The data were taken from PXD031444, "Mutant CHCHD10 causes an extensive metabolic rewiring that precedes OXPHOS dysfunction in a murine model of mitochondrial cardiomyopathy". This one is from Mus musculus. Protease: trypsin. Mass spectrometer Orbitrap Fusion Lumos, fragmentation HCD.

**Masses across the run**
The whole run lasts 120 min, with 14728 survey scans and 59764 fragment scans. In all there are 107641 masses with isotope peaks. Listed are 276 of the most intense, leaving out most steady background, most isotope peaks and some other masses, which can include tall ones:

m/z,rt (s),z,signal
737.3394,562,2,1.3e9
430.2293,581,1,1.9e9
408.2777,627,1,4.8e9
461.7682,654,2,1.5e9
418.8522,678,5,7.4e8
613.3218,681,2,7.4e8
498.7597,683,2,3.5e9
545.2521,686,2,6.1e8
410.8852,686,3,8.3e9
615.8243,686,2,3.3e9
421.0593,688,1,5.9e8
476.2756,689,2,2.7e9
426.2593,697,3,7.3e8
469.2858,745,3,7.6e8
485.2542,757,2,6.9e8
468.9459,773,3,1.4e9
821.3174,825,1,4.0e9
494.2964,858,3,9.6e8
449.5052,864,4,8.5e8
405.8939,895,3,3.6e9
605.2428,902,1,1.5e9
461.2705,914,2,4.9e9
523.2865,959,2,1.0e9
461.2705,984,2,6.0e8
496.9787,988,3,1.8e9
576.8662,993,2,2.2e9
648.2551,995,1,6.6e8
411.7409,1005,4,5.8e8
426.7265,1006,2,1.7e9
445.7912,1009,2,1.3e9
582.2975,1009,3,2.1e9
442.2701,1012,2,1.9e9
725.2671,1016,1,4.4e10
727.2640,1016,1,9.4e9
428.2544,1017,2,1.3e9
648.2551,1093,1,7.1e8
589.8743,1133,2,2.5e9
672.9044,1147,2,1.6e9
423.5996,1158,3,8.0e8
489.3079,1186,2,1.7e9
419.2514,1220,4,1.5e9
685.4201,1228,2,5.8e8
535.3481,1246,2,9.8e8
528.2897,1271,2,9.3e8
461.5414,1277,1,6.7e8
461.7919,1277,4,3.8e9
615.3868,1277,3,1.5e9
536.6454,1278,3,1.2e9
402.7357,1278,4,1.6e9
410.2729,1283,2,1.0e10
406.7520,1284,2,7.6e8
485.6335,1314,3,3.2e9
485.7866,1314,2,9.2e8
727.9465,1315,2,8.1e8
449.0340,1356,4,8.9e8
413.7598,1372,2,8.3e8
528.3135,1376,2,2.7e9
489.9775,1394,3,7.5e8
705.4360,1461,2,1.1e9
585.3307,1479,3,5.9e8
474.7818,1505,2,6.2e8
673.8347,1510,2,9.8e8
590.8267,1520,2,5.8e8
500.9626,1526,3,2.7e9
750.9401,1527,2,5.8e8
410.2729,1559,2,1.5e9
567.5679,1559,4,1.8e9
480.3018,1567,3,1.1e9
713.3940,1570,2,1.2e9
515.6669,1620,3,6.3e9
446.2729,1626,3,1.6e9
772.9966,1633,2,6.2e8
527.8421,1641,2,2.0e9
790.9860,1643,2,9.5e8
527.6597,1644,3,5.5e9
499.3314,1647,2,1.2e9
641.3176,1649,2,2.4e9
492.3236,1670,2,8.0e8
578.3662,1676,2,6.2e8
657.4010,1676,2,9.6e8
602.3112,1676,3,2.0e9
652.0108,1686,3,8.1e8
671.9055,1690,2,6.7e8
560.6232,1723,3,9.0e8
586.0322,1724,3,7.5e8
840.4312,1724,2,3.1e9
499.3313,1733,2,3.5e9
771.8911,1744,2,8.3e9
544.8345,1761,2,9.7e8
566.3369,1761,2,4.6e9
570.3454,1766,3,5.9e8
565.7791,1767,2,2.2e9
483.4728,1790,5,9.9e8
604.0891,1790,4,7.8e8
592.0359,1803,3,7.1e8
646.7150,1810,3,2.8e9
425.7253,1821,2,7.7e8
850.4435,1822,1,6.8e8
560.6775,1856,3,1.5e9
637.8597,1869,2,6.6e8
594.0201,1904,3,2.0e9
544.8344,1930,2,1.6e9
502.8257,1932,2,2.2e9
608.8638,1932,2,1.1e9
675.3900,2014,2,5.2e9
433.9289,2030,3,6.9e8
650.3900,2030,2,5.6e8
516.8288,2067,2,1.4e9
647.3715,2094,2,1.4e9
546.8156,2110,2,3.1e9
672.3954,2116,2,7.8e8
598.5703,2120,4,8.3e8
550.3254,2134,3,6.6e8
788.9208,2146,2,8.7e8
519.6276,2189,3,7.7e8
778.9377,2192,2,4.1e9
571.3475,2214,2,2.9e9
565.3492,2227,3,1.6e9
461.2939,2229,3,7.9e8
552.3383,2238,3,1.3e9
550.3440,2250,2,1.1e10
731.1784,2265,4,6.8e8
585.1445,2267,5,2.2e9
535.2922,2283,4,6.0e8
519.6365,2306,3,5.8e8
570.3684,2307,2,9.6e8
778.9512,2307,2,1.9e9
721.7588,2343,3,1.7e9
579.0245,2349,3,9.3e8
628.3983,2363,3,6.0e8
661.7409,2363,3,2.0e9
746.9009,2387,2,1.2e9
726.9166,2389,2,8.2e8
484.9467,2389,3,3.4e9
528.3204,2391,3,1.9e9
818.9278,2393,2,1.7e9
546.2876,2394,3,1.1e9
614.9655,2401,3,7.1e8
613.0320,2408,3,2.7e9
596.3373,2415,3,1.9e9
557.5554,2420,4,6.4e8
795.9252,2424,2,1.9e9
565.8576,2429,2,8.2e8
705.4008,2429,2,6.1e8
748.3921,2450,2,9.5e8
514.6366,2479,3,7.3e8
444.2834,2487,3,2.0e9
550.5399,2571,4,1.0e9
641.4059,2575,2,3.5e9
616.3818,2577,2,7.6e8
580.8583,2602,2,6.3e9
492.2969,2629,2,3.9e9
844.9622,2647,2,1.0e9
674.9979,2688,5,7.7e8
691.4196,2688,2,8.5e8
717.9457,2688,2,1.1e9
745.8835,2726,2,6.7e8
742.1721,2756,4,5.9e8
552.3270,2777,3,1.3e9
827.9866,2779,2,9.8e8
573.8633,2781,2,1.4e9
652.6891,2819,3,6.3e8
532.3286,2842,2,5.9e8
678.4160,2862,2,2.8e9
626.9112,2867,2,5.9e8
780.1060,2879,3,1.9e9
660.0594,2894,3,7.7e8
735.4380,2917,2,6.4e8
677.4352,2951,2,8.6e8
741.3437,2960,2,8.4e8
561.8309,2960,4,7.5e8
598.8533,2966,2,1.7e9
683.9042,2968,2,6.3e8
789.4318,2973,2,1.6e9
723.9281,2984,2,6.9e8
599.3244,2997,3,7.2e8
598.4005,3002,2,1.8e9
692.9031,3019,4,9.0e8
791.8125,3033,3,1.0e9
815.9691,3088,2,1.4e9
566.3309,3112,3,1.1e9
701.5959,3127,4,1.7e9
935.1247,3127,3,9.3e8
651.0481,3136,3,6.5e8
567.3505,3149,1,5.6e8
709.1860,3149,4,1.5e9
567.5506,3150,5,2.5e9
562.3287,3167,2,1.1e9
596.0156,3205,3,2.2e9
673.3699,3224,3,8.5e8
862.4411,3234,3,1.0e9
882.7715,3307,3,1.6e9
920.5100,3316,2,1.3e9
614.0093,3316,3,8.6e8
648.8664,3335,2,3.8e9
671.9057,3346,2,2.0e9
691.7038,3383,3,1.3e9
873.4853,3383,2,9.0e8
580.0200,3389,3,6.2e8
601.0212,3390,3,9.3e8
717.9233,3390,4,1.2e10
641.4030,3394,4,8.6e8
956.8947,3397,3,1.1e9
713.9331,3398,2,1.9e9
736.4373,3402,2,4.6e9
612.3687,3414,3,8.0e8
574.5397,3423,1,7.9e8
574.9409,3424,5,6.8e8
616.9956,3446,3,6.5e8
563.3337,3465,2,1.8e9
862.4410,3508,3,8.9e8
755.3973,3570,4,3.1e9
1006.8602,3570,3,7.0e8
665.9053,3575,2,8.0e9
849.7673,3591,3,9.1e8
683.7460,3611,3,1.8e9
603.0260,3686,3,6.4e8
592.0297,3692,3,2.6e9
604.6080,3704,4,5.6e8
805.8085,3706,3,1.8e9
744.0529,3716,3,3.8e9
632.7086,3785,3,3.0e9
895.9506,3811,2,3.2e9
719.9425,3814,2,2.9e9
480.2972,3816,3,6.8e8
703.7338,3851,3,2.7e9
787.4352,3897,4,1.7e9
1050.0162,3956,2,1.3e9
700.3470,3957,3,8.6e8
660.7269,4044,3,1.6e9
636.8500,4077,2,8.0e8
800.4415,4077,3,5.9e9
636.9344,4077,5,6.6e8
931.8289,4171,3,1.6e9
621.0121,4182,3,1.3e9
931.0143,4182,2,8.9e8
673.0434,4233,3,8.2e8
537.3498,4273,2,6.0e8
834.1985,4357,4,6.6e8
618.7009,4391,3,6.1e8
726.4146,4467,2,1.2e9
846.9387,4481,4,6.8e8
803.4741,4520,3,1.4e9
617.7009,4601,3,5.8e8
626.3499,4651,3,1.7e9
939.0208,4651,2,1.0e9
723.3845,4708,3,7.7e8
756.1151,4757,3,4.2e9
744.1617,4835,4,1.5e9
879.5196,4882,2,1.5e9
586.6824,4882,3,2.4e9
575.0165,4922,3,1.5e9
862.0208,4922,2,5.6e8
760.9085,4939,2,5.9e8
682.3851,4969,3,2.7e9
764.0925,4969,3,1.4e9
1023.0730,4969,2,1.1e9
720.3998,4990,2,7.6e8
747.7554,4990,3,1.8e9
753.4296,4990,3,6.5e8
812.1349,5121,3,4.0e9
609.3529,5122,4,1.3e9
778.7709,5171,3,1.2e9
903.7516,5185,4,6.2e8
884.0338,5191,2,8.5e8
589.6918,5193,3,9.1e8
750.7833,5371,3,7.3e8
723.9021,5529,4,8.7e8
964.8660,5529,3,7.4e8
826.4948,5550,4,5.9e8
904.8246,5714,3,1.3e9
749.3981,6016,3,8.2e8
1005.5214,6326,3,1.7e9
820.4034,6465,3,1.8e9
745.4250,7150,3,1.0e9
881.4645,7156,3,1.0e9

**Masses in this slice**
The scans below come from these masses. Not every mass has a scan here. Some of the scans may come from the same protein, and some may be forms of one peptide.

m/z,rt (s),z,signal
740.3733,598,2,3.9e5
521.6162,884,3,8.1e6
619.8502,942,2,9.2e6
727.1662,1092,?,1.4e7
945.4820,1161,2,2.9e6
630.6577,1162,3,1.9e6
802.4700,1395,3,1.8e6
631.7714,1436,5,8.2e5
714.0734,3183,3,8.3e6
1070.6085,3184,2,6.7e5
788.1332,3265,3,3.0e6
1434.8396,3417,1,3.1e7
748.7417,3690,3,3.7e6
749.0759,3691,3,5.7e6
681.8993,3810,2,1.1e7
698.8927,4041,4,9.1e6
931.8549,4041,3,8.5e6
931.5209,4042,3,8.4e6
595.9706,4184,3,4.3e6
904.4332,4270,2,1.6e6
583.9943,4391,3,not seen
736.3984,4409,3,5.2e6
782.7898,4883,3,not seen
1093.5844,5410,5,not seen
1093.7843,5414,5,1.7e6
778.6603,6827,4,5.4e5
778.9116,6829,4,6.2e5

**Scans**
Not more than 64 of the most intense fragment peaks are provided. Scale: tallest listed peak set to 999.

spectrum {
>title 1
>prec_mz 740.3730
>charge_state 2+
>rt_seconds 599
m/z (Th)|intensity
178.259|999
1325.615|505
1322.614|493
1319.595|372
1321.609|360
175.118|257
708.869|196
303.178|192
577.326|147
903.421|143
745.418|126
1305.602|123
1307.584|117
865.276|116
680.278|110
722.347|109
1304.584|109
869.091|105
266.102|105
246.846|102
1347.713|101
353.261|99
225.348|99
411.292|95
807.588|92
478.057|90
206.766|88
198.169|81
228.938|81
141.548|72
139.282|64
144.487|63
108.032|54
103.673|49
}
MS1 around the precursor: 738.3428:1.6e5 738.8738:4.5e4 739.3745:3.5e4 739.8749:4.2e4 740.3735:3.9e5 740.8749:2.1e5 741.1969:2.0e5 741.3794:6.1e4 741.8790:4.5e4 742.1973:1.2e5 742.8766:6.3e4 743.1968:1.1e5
Peptide: (+304.21)-GQSPASSEEQR
Estimated probability: 80%
Source protein: DNA-directed RNA polymerase II subunit GRINL1A (Polr2m, Q6P6I6), if the peptide is right
Peaks accounted for: 175.118 y_1, 303.178 y_2, 577.326 b_3, 745.418 b_5, 903.421 y_8

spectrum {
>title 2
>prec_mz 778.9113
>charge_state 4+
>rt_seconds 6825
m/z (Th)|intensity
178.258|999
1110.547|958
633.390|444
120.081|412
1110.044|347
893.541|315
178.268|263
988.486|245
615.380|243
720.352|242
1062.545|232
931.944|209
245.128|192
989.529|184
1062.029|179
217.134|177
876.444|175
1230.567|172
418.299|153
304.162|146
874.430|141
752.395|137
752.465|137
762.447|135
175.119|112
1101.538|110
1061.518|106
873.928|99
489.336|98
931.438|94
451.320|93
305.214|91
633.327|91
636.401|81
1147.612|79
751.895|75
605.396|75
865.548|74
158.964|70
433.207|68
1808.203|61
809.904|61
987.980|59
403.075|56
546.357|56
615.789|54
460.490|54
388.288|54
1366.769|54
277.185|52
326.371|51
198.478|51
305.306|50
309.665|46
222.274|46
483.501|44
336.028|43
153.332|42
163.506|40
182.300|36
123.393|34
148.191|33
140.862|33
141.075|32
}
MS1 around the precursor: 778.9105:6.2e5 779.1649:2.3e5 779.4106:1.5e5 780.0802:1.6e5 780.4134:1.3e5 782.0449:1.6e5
Peptide: (+304.21)-IAGSFLPFLDEDRLEDLGVSSLEER as its M+1 isotope
Estimated probability: 75%
Source protein: Deoxynucleoside triphosphate triphosphohydrolase SAMHD1 (Samhd1, Q60710), if the peptide is right
Peaks accounted for: 120.081 imm F, 175.119 y_1, 217.134 internal PF-28, 245.128 internal PF, 304.162 y_2, 305.214 tag ion, 418.299 b_1, 433.207 y_3, 489.336 b_2, 546.357 b_3, 605.396 a_4, 615.380 b_4-18, 633.327 y_5, 633.390 b_4, 720.352 y_6, 751.895 y_13(2+), 752.395 y_13(2+) M+1, 762.447 b_5-18, 865.548 a_6, 873.928 y_15(2+), 874.430 y_15(2+) M+1, 876.444 y_8, 893.541 b_6, 931.438 y_16(2+), 931.944 y_16(2+) M+1, 987.980 y_17(2+), 988.486 y_17(2+) M+1, 989.529 y_9, 1061.518 y_18(2+), 1101.538 y_19-17(2+), 1110.044 y_19(2+), 1110.547 y_19(2+) M+1

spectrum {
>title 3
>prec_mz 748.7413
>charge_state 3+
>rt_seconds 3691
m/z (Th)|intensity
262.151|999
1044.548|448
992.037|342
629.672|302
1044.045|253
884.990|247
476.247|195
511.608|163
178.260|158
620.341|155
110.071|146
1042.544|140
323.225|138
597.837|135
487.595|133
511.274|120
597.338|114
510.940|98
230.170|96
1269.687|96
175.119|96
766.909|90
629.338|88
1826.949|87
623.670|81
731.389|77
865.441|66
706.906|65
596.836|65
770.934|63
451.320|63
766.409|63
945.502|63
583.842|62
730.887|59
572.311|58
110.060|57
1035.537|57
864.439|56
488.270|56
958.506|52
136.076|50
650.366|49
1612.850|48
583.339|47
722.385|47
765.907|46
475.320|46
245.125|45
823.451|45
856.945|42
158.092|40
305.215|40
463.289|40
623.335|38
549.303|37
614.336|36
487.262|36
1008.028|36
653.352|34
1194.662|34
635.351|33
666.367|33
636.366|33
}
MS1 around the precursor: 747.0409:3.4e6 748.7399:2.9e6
Peptide: (+304.21)-GIC(+57.02)SPRPNILQLDVDSR
Estimated probability: 99%
Source protein: Integrin alpha-7 (Itga7, Q61738)
Peaks accounted for: 158.092 y_1-17, 175.119 y_1, 245.125 y_2-17, 262.151 y_2, 305.215 tag ion, 475.320 b_2, 476.247 y_4, 488.270 b_6(2+), 635.351 b_3, 650.366 b_9(2+), 706.906 b_10(2+), 722.385 b_4, 770.934 b_11(2+), 884.990 b_13(2+), 945.502 y_8, 958.506 b_6-17, 992.037 b_15(2+), 1269.687 y_11

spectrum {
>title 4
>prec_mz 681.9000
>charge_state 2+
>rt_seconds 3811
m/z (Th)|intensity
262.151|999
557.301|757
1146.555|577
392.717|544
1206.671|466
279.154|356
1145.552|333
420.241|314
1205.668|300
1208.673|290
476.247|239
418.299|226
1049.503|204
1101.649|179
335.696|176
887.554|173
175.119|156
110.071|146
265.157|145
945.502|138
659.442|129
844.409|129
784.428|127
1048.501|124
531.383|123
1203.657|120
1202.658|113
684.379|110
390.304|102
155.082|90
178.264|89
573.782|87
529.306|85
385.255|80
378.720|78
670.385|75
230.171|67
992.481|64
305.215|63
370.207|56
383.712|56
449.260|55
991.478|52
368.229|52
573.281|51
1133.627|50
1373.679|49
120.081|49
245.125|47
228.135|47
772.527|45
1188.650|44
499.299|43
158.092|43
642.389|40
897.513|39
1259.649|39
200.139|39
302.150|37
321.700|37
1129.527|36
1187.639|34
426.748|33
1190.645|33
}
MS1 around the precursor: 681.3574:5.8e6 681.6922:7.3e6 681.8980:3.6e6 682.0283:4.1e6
Compared with scan 3, this peptide measures about 881.42 Da lighter. Recurring here: scan 3's y_1, y_2, y_4 and y_8.
Peptide: (+304.21)-ILQLDVDSR
Estimated probability: 99%
Source protein: Integrin alpha-7 (Itga7, Q61738)
Peaks accounted for: 158.092 y_1-17, 175.119 y_1, 245.125 y_2-17, 262.151 y_2, 305.215 tag ion, 390.304 a_1, 418.299 b_1, 476.247 y_4, 531.383 b_2, 659.442 b_3, 772.527 b_4, 887.554 b_5, 945.502 y_8, 1101.649 b_7

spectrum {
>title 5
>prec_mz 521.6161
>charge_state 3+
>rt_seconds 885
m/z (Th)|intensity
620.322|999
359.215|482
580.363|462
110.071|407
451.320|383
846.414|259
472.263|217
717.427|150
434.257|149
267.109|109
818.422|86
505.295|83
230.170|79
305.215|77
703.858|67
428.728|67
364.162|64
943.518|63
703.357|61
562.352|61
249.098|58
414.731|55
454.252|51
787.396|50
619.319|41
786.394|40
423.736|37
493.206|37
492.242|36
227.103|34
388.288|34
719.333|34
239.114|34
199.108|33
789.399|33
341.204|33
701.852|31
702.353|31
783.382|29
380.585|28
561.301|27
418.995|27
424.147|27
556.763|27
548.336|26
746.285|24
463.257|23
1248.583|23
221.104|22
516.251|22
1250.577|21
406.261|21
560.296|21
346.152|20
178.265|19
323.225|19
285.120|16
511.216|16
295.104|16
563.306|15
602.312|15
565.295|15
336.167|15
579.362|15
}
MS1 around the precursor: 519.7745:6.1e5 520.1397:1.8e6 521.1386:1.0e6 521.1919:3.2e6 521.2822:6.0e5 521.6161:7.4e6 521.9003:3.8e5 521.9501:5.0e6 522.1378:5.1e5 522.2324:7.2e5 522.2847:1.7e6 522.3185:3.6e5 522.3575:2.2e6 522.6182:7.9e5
Peptide: (+304.21)-EADPEHEK(+304.21)
Estimated probability: 99%
Source protein: Calpastatin (Cast, P51125)
Peaks accounted for: 110.071 imm H, 199.108 internal PE-28, 227.103 internal PE, 239.114 internal EH-28, 249.098 internal EH-18, 267.109 internal EH, 305.215 tag ion, 346.152 internal PEH-18, 359.215 y_3(2+), 364.162 internal PEH, 406.261 a_1, 414.731 y_4-18(2+), 423.736 y_4(2+), 434.257 b_1, 451.320 y_1, 463.257 y_5-18(2+), 472.263 y_5(2+), 492.242 b_6(2+), 493.206 internal PEHE, 505.295 b_2, 556.763 b_7(2+), 562.352 y_2-18, 565.295 y_7(2+), 580.363 y_2, 602.312 b_3-18, 620.322 b_3, 717.427 y_3, 818.422 a_5, 846.414 b_5, 943.518 y_5

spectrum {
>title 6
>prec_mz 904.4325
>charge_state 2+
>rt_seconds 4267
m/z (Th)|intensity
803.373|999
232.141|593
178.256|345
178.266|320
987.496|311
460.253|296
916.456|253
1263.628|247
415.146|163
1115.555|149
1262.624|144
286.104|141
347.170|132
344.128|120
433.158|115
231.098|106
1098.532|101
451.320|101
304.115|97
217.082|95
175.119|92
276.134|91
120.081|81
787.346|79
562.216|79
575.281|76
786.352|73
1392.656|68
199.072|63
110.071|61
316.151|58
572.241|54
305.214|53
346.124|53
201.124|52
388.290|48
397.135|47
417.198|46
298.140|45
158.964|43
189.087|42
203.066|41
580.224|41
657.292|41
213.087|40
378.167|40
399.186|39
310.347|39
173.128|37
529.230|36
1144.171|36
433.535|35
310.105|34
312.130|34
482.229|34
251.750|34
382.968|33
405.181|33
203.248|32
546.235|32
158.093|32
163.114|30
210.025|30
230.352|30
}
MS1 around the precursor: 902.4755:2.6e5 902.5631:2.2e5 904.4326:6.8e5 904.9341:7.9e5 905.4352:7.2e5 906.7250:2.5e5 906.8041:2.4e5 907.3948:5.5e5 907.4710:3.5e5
Peptide: ISDTEFQALPMDLDGR
Estimated probability: 99%
Source protein: Integrin alpha-7 (Itga7, Q61738)
Peaks accounted for: 120.081 imm F, 158.093 y_1-17, 173.128 a_2, 175.119 y_1, 189.087 internal DT-28, 199.072 internal DT-18, 201.124 b_2, 203.066 internal SD, 213.087 internal TE-18, 217.082 internal DT, 231.098 internal TE, 232.141 y_2, 276.134 internal FQ, 286.104 internal SDT-18, 298.140 b_3-18, 304.115 internal SDT, 316.151 b_3, 344.128 internal PMD, 346.124 internal DTE, 347.170 y_3, 378.167 internal TEF, 399.186 b_4-18, 405.181 internal EFQ, 417.198 b_4, 433.158 internal SDTE, 460.253 y_4, 572.241 internal PMDLD, 575.281 y_5, 786.352 y_7-17, 803.373 y_7, 916.456 y_8, 987.496 y_9, 1098.532 y_10-17, 1115.555 y_10, 1262.624 y_11

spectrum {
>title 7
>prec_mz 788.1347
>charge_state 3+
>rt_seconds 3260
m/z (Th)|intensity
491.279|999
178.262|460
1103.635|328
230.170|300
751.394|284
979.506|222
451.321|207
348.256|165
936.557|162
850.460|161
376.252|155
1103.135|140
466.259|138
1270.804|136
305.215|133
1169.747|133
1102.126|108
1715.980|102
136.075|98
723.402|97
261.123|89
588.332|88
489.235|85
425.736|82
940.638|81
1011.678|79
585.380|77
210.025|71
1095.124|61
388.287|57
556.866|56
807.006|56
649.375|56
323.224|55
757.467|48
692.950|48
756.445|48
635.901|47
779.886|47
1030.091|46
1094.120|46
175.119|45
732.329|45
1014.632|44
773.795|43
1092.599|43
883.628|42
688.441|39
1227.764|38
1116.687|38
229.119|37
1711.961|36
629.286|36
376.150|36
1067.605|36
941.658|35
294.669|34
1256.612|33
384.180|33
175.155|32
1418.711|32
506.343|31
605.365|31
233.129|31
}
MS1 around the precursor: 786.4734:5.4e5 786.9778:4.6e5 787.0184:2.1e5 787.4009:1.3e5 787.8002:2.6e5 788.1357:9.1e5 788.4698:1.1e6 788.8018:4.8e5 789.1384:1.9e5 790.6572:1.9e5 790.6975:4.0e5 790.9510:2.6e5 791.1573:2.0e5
Peptide: (+304.21)-ADPYVEITGTAGK(+304.21)K(+304.21)
Estimated probability: 99%
Source protein: Deoxynucleoside triphosphate triphosphohydrolase SAMHD1 (Samhd1, Q60710)
Peaks accounted for: 136.075 imm Y, 229.119 internal VE, 233.129 internal PY-28, 261.123 internal PY, 305.215 tag ion, 348.256 a_1, 376.150 internal DPY, 376.252 b_1, 451.321 y_1, 489.235 internal PYVE, 491.279 b_2, 506.343 y_4(2+), 556.866 y_5(2+), 585.380 y_6(2+), 588.332 b_3, 635.901 y_7(2+), 723.402 a_4, 751.394 b_4, 850.460 b_5, 883.628 y_2, 936.557 y_12(2+), 940.638 y_3, 979.506 b_6, 1011.678 y_4, 1092.599 b_7, 1169.747 y_6, 1270.804 y_7

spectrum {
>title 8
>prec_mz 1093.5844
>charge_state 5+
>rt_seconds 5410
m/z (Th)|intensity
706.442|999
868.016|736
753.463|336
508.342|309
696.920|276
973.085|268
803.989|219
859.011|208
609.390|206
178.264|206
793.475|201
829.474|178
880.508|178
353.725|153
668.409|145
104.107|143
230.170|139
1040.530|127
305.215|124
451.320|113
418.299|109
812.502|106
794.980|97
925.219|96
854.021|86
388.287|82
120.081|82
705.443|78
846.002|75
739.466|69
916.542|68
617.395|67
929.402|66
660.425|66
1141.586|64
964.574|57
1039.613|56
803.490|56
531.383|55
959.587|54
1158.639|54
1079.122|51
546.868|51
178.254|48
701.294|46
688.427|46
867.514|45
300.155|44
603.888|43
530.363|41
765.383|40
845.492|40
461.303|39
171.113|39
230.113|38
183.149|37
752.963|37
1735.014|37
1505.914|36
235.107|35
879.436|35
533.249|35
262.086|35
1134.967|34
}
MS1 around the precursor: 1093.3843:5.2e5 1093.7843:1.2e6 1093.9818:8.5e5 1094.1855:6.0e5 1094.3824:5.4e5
Peptide: (+304.21)-LLEK(+304.21)NEGITQPLPDSPK(+304.21)PMGTDQAIDALSSDFTC(+57.02)SSPTGK(+304.21) as its M+1 isotope
Estimated probability: 95%
Source protein: Calpastatin (Cast, P51125)
Peaks accounted for: 120.081 imm F, 171.113 internal GI, 230.113 internal TQ, 262.086 internal TC(+57.02), 300.155 internal EGI, 305.215 tag ion, 353.725 y_4(2+), 418.299 b_1, 451.320 y_1, 508.342 y_2, 530.363 internal PK(+304.21), 531.383 b_2, 546.868 b_4(2+), 603.888 b_5(2+), 609.390 y_3, 617.395 internal SPK(+304.21), 660.425 b_3, 668.409 b_6(2+), 688.427 y_4-18, 696.920 b_7(2+), 706.442 y_4, 753.463 b_8(2+), 793.475 y_5, 794.980 b_9-18(2+), 803.989 b_9(2+), 829.474 internal PDSPK(+304.21), 859.011 b_10-18(2+), 868.016 b_10(2+), 880.508 y_6, 916.542 b_11(2+), 925.219 b_17(3+), 964.574 b_12-17(2+), 973.085 b_12(2+), 1040.530 y_7, 1079.122 b_14(2+), 1134.967 b_23(3+), 1141.586 y_8, 1158.639 b_24(3+), 1505.914 b_8, 1735.014 b_10

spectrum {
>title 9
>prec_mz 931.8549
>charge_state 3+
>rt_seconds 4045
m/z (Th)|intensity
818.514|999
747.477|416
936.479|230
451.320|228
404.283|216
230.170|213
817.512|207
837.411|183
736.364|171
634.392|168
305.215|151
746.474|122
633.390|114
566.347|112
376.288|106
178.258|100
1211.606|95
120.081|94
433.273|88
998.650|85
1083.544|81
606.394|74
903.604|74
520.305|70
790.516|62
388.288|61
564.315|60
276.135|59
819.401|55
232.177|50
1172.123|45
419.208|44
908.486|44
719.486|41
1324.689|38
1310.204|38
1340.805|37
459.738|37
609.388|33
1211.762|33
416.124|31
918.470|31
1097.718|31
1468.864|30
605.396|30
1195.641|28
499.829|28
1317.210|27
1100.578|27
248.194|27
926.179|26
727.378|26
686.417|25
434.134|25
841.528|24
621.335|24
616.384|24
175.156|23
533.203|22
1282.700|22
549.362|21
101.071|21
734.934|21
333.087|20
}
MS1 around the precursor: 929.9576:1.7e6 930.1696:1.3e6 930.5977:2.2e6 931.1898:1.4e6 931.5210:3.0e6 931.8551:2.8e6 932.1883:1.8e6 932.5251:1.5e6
Peptide: (+304.21)-VC(+57.02)GDTVFQLQENVK(+304.21)DK(+304.21) as its M+1 isotope
Estimated probability: 90%
Source protein: Integrin alpha-7 (Itga7, Q61738)
Peaks accounted for: 101.071 imm Q, 120.081 imm F, 305.215 tag ion, 333.087 internal C(+57.02)GD, 376.288 a_1, 404.283 b_1, 434.134 internal C(+57.02)GDT, 451.320 y_1, 499.829 y_3(2+), 549.362 y_4(2+), 564.315 b_2, 566.347 y_2, 621.335 b_3, 734.934 y_7(2+), 736.364 b_4, 819.401 b_5-18, 837.411 b_5, 908.486 a_6, 918.470 b_6-18, 936.479 b_6, 998.650 y_3, 1083.544 b_7, 1097.718 y_4, 1211.606 b_8, 1211.762 y_5, 1324.689 b_9, 1340.805 y_6, 1468.864 y_7

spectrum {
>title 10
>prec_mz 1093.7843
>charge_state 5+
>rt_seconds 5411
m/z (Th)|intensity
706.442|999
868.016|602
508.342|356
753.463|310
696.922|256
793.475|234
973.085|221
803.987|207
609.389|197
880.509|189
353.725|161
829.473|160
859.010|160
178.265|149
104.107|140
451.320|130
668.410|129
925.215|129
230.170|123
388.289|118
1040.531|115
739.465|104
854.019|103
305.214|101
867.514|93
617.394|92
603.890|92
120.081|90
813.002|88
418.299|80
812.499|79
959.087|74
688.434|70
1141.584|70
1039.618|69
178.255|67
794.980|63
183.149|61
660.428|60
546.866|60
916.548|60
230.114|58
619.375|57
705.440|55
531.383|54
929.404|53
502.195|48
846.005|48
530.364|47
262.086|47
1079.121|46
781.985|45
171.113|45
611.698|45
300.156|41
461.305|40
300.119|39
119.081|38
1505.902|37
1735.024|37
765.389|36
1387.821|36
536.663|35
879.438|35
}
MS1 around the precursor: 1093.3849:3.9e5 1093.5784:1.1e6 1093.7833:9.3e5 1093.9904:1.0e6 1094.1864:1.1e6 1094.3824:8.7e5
Peptide: (+304.21)-LLEK(+304.21)NEGITQPLPDSPK(+304.21)PMGTDQAIDALSSDFTC(+57.02)SSPTGK(+304.21) as its M+2 isotope
Estimated probability: 95%
Also possible: (+304.21)-LLEK(+304.21)NEGITQPLPDSPK(+304.21)PMGTDQ(+0.98)AIDALSSDFTC(+57.02)SSPTGK(+304.21) as its M+1 isotope 5%
The extra dalton could be deamidation or an isotope peak.
Source protein: Calpastatin (Cast, P51125)
Peaks accounted for under the best match: 120.081 imm F, 171.113 internal GI, 230.114 internal TQ, 262.086 internal TC(+57.02), 300.119 internal PDS, 300.156 internal EGI, 305.214 tag ion, 353.725 y_4(2+), 418.299 b_1, 451.320 y_1, 502.195 internal PMGTD, 508.342 y_2, 530.364 internal PK(+304.21), 531.383 b_2, 546.866 b_4(2+), 603.890 b_5(2+), 609.389 y_3, 617.394 internal SPK(+304.21), 660.428 b_3, 668.410 b_6(2+), 688.434 y_4-18, 696.922 b_7(2+), 706.442 y_4, 753.463 b_8(2+), 793.475 y_5, 794.980 b_9-18(2+), 803.987 b_9(2+), 829.473 internal PDSPK(+304.21), 859.010 b_10-18(2+), 868.016 b_10(2+), 880.509 y_6, 916.548 b_11(2+), 925.215 b_17(3+), 973.085 b_12(2+), 1040.531 y_7, 1079.121 b_14(2+), 1141.584 y_8, 1735.024 b_10

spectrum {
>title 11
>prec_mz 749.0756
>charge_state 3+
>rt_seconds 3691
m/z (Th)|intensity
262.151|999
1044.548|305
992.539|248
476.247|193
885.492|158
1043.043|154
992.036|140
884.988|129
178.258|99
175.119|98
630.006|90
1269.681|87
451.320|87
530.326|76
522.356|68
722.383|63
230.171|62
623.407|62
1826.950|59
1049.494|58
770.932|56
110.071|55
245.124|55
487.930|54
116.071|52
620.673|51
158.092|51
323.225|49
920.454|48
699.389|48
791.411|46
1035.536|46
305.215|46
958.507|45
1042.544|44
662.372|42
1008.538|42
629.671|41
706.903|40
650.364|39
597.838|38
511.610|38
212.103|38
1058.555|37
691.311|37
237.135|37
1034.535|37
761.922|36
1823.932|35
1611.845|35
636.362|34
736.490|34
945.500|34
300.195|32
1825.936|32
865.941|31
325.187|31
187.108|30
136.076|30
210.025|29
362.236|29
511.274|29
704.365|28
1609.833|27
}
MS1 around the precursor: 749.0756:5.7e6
Peptide: (+304.21)-GIC(+57.02)SPRPNILQLDVDSR as its M+1 isotope
Estimated probability: 99%
Source protein: Integrin alpha-7 (Itga7, Q61738)
Peaks accounted for: 158.092 y_1-17, 175.119 y_1, 212.103 internal PN, 245.124 y_2-17, 262.151 y_2, 305.215 tag ion, 325.187 internal PNI, 362.236 b_1, 476.247 y_4, 650.364 b_9(2+), 704.365 y_6, 706.903 b_10(2+), 722.383 b_4, 761.922 y_13(2+), 770.932 b_11(2+), 884.988 b_13(2+), 885.492 b_13(2+) M+1, 945.500 y_8, 958.507 b_6-17, 992.036 b_15(2+), 992.539 b_15(2+) M+1, 1269.681 y_11

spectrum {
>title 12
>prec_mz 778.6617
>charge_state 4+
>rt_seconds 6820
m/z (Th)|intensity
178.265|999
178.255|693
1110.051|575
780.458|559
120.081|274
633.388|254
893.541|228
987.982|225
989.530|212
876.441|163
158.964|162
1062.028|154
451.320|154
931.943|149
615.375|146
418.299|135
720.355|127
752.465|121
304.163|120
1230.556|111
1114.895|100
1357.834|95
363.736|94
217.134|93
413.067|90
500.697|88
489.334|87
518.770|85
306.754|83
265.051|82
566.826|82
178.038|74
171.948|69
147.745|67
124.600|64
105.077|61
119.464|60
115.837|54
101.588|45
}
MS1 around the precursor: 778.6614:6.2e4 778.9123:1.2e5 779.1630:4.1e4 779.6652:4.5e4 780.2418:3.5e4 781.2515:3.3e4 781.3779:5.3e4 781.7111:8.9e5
Peptide: (+304.21)-IAGSFLPFLDEDRLEDLGVSSLEER
Estimated probability: 90%
Source protein: Deoxynucleoside triphosphate triphosphohydrolase SAMHD1 (Samhd1, Q60710)
Peaks accounted for: 120.081 imm F, 304.163 y_2, 418.299 b_1, 489.334 b_2, 615.375 b_4-18, 633.388 b_4, 720.355 y_6, 752.465 a_5, 780.458 b_5, 876.441 y_8, 893.541 b_6, 987.982 y_17(2+), 989.530 y_9, 1110.051 y_19(2+)

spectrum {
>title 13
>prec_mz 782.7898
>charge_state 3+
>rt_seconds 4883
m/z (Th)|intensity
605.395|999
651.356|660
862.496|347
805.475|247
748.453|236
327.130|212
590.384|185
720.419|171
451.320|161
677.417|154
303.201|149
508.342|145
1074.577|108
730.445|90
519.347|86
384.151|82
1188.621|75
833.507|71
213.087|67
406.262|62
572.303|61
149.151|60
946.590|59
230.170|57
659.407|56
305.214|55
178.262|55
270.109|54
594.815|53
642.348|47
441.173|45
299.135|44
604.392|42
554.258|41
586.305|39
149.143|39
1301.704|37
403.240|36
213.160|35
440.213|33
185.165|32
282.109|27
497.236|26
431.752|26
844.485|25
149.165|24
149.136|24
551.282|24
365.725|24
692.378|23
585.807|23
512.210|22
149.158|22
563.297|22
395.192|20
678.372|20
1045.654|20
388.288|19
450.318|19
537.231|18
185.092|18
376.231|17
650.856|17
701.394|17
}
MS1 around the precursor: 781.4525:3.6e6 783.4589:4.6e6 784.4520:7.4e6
Peptide: (+304.21)-TLASAGGPDNLVLLDPGK(+304.21)
Estimated probability: 99%
Source protein: Alpha-adducin (Add1, Q9QYC0)
Peaks accounted for: 185.092 internal PD-28, 185.165 internal LV-28, 213.087 internal PD, 213.160 internal LV, 270.109 internal GPD, 303.201 y_3(2+), 305.214 tag ion, 327.130 internal PDN, 384.151 internal GPDN, 406.262 b_1, 440.213 internal PDNL, 451.320 y_1, 508.342 y_2, 519.347 b_2, 590.384 b_3, 605.395 y_3, 659.407 b_4-18, 677.417 b_4, 720.419 y_4, 730.445 b_5-18, 748.453 b_5, 805.475 b_6, 833.507 y_5, 844.485 b_7-18, 862.496 b_7, 946.590 y_6, 1045.654 y_7, 1074.577 b_9, 1188.621 b_10, 1301.704 b_11

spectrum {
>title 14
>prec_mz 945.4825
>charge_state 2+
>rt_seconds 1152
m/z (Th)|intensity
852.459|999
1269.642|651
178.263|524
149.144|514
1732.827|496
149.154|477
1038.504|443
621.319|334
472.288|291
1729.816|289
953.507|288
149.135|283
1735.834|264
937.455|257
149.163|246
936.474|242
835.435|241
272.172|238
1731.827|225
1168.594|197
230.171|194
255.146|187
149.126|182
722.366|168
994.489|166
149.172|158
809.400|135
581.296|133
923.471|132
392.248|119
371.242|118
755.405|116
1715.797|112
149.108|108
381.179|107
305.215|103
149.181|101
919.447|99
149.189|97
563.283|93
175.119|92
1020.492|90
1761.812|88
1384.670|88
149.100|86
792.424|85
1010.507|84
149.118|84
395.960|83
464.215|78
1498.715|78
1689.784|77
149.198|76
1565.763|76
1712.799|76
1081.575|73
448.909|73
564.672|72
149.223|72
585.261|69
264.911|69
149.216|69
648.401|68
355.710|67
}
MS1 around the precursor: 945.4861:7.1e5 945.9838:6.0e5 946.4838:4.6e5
Peptide: (+304.21)-SNDTSQTPPGETVPR
Estimated probability: 99%
Source protein: Calpastatin (Cast, P51125)
Peaks accounted for: 175.119 y_1, 255.146 y_2-17, 272.172 y_2, 305.215 tag ion, 371.242 y_3, 381.179 internal PPGE, 392.248 b_1, 472.288 y_4, 581.296 internal PPGETV, 621.319 b_3, 722.366 b_4, 755.405 y_7, 809.400 b_5, 835.435 y_8-17, 852.459 y_8, 919.447 b_6-18, 936.474 prec-18(2+), 937.455 b_6, 953.507 y_9, 1010.507 a_7, 1020.492 b_7-18, 1038.504 b_7, 1081.575 y_10, 1168.594 y_11, 1269.642 y_12, 1384.670 y_13, 1498.715 y_14

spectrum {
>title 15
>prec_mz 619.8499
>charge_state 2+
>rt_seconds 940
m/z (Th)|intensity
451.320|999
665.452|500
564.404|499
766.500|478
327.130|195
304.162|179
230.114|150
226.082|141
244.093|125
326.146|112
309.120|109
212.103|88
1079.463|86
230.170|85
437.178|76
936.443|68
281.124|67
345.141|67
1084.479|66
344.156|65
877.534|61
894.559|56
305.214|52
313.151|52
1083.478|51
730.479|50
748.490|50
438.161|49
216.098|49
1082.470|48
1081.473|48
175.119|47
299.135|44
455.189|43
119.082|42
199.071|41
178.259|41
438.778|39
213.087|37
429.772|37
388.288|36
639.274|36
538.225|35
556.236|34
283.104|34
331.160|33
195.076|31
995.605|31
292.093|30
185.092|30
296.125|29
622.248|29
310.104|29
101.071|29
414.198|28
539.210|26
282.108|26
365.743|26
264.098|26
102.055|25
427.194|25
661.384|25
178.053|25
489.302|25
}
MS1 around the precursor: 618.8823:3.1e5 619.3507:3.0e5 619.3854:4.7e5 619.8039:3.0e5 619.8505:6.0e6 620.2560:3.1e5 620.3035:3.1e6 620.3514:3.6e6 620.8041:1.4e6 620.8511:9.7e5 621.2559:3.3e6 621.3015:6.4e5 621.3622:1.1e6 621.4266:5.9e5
Peptide: ENTQTTIK(+304.21)
Estimated probability: 99%
Source protein: Heterogeneous nuclear ribonucleoprotein K (Hnrnpk, P61979)
Peaks accounted for: 101.071 imm Q, 102.055 a_1, 212.103 internal TQ-18, 216.098 a_2, 226.082 b_2-18, 230.114 internal TQ, 244.093 b_2, 305.214 tag ion, 313.151 internal TQT-18, 326.146 internal NTQ-18, 327.130 b_3-18, 331.160 internal TQT, 344.156 internal NTQ, 345.141 b_3, 438.778 y_5-18(2+), 451.320 y_1, 455.189 b_4-18, 489.302 y_6-18(2+), 556.236 b_5-18, 564.404 y_2, 665.452 y_3, 748.490 y_4-18, 766.500 y_4, 877.534 y_5-17, 894.559 y_5, 995.605 y_6

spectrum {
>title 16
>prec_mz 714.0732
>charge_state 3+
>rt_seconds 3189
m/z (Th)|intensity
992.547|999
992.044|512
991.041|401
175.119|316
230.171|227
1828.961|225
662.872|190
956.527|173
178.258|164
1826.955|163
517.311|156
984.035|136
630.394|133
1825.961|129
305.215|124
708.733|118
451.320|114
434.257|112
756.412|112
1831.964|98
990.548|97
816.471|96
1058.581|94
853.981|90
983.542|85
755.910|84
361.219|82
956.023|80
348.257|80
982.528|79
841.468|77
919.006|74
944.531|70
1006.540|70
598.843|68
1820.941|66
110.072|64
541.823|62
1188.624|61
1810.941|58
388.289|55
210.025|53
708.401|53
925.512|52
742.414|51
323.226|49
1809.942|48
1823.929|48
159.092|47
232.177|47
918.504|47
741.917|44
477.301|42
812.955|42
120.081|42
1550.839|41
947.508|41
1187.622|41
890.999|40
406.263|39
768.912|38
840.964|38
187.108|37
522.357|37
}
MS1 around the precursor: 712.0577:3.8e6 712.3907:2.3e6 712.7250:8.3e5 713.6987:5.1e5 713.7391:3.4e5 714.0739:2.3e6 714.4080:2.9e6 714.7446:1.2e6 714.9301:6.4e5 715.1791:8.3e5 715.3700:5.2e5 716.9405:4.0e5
Peptide: (+304.21)-ESK(+304.21)ENQWLGVSVR
Estimated probability: 99%
Source protein: Integrin alpha-7 (Itga7, Q61738)
Peaks accounted for: 159.092 imm W, 175.119 y_1, 305.215 tag ion, 361.219 y_3, 406.263 a_1, 434.257 b_1, 477.301 b_3(2+), 517.311 y_5, 541.823 b_4(2+), 598.843 b_5(2+), 630.394 y_6, 662.872 b_6(2+), 708.401 prec-17(3+), 708.733 prec-17(3+) M+1, 755.910 b_7(2+), 756.412 b_7(2+) M+1, 816.471 y_7, 840.964 b_9(2+), 853.981 y_12(2+), 944.531 y_8, 983.542 b_12(2+), 984.035 b_12(2+) M+1, 1058.581 y_9, 1187.622 y_10

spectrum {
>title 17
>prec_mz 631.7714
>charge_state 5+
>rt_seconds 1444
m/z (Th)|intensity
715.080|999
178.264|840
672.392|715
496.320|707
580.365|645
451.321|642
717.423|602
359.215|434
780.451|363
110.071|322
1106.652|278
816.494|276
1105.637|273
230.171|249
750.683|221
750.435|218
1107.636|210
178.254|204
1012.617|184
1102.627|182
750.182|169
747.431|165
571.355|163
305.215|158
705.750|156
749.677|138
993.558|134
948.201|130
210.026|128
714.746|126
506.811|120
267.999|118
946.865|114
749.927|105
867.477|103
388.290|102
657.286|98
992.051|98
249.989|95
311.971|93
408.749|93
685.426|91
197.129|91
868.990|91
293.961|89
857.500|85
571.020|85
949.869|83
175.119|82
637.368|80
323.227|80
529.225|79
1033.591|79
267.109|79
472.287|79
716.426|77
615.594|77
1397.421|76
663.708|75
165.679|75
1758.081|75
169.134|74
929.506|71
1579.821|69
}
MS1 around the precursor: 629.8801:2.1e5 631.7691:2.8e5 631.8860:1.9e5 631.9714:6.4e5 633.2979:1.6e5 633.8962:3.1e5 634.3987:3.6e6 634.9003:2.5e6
Peptide: (+304.21)-TESK(+304.21)K(+304.21)PQSSEQPVVHEK(+304.21)
Estimated probability: 95%
Source protein: Calpastatin (Cast, P51125)
Peaks accounted for: 110.071 imm H, 169.134 internal PV-28, 197.129 internal PV, 267.109 internal HE, 305.215 tag ion, 359.215 y_3(2+), 408.749 y_4(2+), 451.321 y_1, 496.320 b_5(3+), 506.811 y_6(2+), 529.225 internal PQSSE, 571.355 b_7(3+), 580.365 y_2, 657.286 internal PQSSEQ, 672.392 b_10(3+), 715.080 b_11(3+), 717.423 y_3, 747.431 b_12(3+), 780.451 b_13(3+), 816.494 y_4, 1012.617 y_6

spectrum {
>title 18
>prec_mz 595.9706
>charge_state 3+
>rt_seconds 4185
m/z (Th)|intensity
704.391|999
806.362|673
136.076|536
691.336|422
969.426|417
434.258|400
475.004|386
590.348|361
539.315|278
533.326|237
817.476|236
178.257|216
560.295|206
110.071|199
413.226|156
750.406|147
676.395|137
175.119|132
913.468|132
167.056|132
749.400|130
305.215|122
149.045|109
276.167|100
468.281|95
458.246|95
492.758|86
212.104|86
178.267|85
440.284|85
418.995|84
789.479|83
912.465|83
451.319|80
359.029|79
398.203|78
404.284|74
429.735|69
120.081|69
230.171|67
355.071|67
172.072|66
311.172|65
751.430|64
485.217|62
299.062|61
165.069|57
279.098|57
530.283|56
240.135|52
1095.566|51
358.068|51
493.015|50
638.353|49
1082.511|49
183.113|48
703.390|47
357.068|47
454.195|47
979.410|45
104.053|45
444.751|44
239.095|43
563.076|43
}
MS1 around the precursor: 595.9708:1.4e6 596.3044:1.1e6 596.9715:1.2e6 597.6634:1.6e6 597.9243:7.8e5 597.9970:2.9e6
Peptide: (+304.21)-EVGNLYDMFHTR
Estimated probability: 99%
Source protein: Deoxynucleoside triphosphate triphosphohydrolase SAMHD1 (Samhd1, Q60710)
Peaks accounted for: 104.053 imm M, 110.071 imm H, 120.081 imm F, 136.076 imm Y, 172.072 internal GN, 175.119 y_1, 276.167 y_2, 279.098 internal YD, 305.215 tag ion, 413.226 y_3, 434.258 b_1, 485.217 y_7(2+), 533.326 b_2, 560.295 y_4, 590.348 b_3, 676.395 a_4, 691.336 y_5, 704.391 b_4, 789.479 a_5, 806.362 y_6, 817.476 b_5, 969.426 y_7, 1082.511 y_8, 1095.566 b_7

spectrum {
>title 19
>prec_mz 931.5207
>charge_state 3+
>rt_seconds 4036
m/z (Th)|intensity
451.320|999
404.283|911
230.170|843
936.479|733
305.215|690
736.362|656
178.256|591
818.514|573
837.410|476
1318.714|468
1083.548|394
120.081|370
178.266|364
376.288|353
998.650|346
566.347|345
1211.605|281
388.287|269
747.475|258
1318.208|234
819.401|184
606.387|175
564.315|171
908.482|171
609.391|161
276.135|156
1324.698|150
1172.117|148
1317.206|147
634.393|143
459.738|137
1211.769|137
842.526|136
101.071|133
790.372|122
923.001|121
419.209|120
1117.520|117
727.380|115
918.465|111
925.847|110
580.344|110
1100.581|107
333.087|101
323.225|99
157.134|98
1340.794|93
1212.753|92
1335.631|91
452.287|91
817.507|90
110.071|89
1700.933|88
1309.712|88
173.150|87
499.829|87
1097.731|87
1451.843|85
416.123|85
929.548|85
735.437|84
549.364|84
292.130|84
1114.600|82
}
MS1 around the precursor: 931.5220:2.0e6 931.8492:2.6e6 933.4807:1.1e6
Peptide: (+304.21)-VC(+57.02)GDTVFQLQENVK(+304.21)DK(+304.21)
Estimated probability: 99%
Source protein: Integrin alpha-7 (Itga7, Q61738)
Peaks accounted for: 101.071 imm Q, 120.081 imm F, 276.135 internal FQ, 305.215 tag ion, 333.087 internal C(+57.02)GD, 376.288 a_1, 404.283 b_1, 451.320 y_1, 499.829 y_3(2+), 549.364 y_4(2+), 564.315 b_2, 566.347 y_2, 606.387 y_5(2+), 736.362 b_4, 819.401 b_5-18, 837.410 b_5, 908.482 a_6, 918.465 b_6-18, 925.847 prec-17(3+), 936.479 b_6, 998.650 y_3, 1083.548 b_7, 1211.605 b_8, 1211.769 y_5, 1324.698 b_9, 1340.794 y_6, 1451.843 y_7-17

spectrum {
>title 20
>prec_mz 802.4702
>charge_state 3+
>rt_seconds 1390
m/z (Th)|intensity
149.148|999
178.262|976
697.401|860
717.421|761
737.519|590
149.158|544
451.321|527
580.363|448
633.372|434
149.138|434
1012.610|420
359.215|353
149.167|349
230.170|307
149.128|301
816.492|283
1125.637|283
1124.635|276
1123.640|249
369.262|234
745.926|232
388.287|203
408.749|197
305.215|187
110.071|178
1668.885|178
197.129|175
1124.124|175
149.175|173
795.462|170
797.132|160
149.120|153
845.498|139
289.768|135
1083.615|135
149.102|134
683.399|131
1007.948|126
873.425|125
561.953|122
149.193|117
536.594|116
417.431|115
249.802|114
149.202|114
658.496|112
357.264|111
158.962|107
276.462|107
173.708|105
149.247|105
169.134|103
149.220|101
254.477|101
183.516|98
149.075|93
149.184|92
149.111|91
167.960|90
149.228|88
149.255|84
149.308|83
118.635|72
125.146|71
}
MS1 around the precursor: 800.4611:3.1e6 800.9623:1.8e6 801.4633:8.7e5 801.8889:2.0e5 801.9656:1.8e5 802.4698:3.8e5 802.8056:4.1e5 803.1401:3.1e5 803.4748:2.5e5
Compared with scan 17, the neutral mass is about 749.43 Da lighter. Shared peaks include scan 17's y_1, y_2, y_3, y_3(2+), y_4, y_4(2+) and y_6.
Peptide: (+304.21)-K(+304.21)PQSSEQPVVHEK(+304.21)
Estimated probability: 99%
Source protein: Calpastatin (Cast, P51125)
Peaks accounted for: 110.071 imm H, 169.134 internal PV-28, 197.129 internal PV, 305.215 tag ion, 359.215 y_3(2+), 369.262 b_1(2+), 408.749 y_4(2+), 451.321 y_1, 580.363 y_2, 633.372 b_6(2+), 697.401 b_7(2+), 717.421 y_3, 737.519 b_1, 745.926 b_8(2+), 795.462 b_9(2+), 816.492 y_4, 1012.610 y_6, 1123.640 y_7-17, 1124.635 y_7-17 M+1, 1125.637 y_7-17 M+2, 1668.885 y_12

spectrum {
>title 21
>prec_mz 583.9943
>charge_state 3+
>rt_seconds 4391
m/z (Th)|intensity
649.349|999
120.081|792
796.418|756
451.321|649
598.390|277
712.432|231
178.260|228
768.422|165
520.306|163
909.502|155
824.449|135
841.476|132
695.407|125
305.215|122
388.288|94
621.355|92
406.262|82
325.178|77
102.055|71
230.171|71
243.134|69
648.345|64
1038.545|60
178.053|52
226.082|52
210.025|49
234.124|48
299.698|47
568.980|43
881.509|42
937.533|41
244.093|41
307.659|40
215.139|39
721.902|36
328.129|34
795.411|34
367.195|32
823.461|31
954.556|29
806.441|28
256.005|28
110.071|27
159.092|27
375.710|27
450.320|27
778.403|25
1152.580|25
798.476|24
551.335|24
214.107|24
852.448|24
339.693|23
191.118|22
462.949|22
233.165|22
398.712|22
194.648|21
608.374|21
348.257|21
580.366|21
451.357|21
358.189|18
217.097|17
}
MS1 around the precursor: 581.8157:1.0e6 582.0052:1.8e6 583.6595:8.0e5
Peptide: (+304.21)-TNEFLENFK(+304.21)
Estimated probability: 99%
Source protein: Protein NipSnap homolog 3B (Nipsnap3b, Q9CQE1)
Peaks accounted for: 102.055 imm E, 120.081 imm F, 215.139 internal LE-28, 226.082 internal NE-18, 243.134 internal LE, 244.093 internal NE, 299.698 y_2(2+), 305.215 tag ion, 406.262 b_1, 451.321 y_1, 520.306 b_2, 598.390 y_2, 621.355 a_3, 649.349 b_3, 695.407 y_3-17, 712.432 y_3, 768.422 a_4, 778.403 b_4-18, 796.418 b_4, 823.461 y_4-18, 824.449 y_4-17, 841.476 y_4, 881.509 a_5, 909.502 b_5, 937.533 y_5-17, 954.556 y_5, 1038.545 b_6, 1152.580 b_7

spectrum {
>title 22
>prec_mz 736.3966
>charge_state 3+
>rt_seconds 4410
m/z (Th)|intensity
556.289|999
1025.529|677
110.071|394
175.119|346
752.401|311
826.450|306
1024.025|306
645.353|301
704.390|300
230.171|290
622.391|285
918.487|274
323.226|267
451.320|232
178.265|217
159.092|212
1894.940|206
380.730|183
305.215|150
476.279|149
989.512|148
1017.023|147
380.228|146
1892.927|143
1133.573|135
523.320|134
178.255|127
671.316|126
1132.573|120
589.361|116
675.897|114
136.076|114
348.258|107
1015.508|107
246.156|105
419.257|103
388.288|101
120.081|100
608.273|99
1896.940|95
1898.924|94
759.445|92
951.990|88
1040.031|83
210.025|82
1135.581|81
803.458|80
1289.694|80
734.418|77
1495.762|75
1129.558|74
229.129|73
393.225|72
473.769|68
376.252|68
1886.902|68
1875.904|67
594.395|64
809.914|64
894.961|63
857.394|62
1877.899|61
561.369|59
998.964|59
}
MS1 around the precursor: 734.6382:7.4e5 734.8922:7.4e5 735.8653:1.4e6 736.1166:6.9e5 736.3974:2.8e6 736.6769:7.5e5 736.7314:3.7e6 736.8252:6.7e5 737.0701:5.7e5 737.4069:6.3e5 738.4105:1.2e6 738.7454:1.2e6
Peptide: (+304.21)-NGIDVDK(+304.21)WDYFAR
Estimated probability: 99%
Source protein: Deoxynucleoside triphosphate triphosphohydrolase SAMHD1 (Samhd1, Q60710)
Peaks accounted for: 120.081 imm F, 136.076 imm Y, 159.092 imm W, 175.119 y_1, 229.129 y_2-17, 246.156 y_2, 305.215 tag ion, 393.225 y_3, 419.257 b_1, 476.279 b_2, 556.289 y_4, 561.369 a_3, 589.361 b_3, 645.353 y_7(2+), 671.316 y_5, 675.897 b_7(2+), 704.390 b_4, 734.418 internal DK(+304.21)W, 752.401 y_9(2+), 803.458 b_5, 809.914 y_10(2+), 826.450 b_9(2+), 857.394 y_6, 894.961 y_12(2+), 918.487 b_6, 1289.694 y_7

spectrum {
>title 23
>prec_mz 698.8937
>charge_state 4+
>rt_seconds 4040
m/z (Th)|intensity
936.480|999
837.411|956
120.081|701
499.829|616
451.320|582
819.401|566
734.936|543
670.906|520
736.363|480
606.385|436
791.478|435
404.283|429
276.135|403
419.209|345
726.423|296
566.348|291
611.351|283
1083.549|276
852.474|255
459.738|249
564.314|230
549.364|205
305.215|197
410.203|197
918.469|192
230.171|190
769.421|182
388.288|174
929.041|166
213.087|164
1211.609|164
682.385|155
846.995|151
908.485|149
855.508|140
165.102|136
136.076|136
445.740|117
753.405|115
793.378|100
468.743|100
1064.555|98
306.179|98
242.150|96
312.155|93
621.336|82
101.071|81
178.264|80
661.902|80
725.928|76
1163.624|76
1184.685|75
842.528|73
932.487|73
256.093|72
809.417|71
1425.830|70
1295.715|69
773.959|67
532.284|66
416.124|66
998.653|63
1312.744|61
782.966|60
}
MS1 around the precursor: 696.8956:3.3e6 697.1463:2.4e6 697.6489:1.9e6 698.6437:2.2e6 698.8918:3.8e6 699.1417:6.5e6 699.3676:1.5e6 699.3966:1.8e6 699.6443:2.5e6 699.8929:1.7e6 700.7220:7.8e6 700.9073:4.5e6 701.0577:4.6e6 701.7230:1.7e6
The same neutral mass as scan 19, in a different charge state and at about the same time. The peaks in common include scan 19's b_7, b_8, y_1, y_2, y_3, y_3(2+), y_4(2+) and y_5(2+).
Peptide: (+304.21)-VC(+57.02)GDTVFQLQENVK(+304.21)DK(+304.21)
Estimated probability: 99%
Source protein: Integrin alpha-7 (Itga7, Q61738)
Peaks accounted for: 101.071 imm Q, 120.081 imm F, 242.150 internal QL, 276.135 internal FQ, 305.215 tag ion, 404.283 b_1, 451.320 y_1, 499.829 y_3(2+), 549.364 y_4(2+), 564.314 b_2, 566.348 y_2, 606.385 y_5(2+), 621.336 b_3, 661.902 y_6-18(2+), 670.906 y_6(2+), 725.928 y_7-18(2+), 726.423 y_7-17(2+), 734.936 y_7(2+), 736.363 b_4, 782.966 y_8-17(2+), 791.478 y_8(2+), 809.417 a_5, 819.401 b_5-18, 837.411 b_5, 846.995 y_9-17(2+), 855.508 y_9(2+), 908.485 a_6, 918.469 b_6-18, 929.041 y_10(2+), 936.480 b_6, 998.653 y_3, 1083.549 b_7, 1211.609 b_8

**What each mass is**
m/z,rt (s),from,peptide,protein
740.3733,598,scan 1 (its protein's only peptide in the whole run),(+304.21)-GQSPASSEEQR (uncertain),"Polr2m, if the peptide is right (rests on one peptide)"
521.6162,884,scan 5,(+304.21)-EADPEHEK(+304.21),Cast
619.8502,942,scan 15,ENTQTTIK(+304.21),Hnrnpk
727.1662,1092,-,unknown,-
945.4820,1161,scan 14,(+304.21)-SNDTSQTPPGETVPR,Cast
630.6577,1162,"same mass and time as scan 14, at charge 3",(+304.21)-SNDTSQTPPGETVPR,Cast
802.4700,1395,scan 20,(+304.21)-K(+304.21)PQSSEQPVVHEK(+304.21),Cast
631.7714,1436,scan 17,(+304.21)-TESK(+304.21)K(+304.21)PQSSEQPVVHEK(+304.21),Cast
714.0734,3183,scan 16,(+304.21)-ESK(+304.21)ENQWLGVSVR,Itga7
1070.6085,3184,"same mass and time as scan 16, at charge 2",(+304.21)-ESK(+304.21)ENQWLGVSVR,Itga7
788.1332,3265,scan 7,(+304.21)-ADPYVEITGTAGK(+304.21)K(+304.21),Samhd1
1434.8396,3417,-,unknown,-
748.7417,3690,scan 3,(+304.21)-GIC(+57.02)SPRPNILQLDVDSR,Itga7
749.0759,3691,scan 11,(+304.21)-GIC(+57.02)SPRPNILQLDVDSR as its M+1 isotope,Itga7
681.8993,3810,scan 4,(+304.21)-ILQLDVDSR,Itga7
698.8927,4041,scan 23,(+304.21)-VC(+57.02)GDTVFQLQENVK(+304.21)DK(+304.21),Itga7
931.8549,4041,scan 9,(+304.21)-VC(+57.02)GDTVFQLQENVK(+304.21)DK(+304.21) as its M+1 isotope,Itga7
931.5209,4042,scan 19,(+304.21)-VC(+57.02)GDTVFQLQENVK(+304.21)DK(+304.21),Itga7
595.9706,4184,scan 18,(+304.21)-EVGNLYDMFHTR,Samhd1
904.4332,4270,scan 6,ISDTEFQALPMDLDGR,Itga7
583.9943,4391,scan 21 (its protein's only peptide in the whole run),(+304.21)-TNEFLENFK(+304.21),Nipsnap3b (rests on one peptide)
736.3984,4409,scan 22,(+304.21)-NGIDVDK(+304.21)WDYFAR,Samhd1
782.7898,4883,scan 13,(+304.21)-TLASAGGPDNLVLLDPGK(+304.21),Add1
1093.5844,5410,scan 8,(+304.21)-LLEK(+304.21)NEGITQPLPDSPK(+304.21)PMGTDQAIDALSSDFTC(+57.02)SSPTGK(+304.21) as its M+1 isotope,Cast
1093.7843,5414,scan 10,(+304.21)-LLEK(+304.21)NEGITQPLPDSPK(+304.21)PMGTDQAIDALSSDFTC(+57.02)SSPTGK(+304.21) as its M+2 isotope,Cast
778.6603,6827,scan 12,(+304.21)-IAGSFLPFLDEDRLEDLGVSSLEER,Samhd1
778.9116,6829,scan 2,(+304.21)-IAGSFLPFLDEDRLEDLGVSSLEER as its M+1 isotope (uncertain),"Samhd1, if the peptide is right"

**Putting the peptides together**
- Scans 3, 4, 6, 9, 11, 16, 19 and 23: 5 peptides of Integrin alpha-7 (Itga7, Q61738). These scans cover residues 117-129, 614-629, 702-717 and 937-953 of its 1179 residues.
- Scans 5, 8, 10, 14, 17 and 20: 5 peptides of Calpastatin (Cast, P51125). These scans cover residues 113-129, 289-328, 473-487 and 523-530 of its 788 residues.
- Scans 7, 12, 18 and 22: 4 peptides of Deoxynucleoside triphosphate triphosphohydrolase SAMHD1 (Samhd1, Q60710). These scans cover residues 105-129, 338-350, 398-409 and 436-449 of its 658 residues. Scan 2 may belong here too.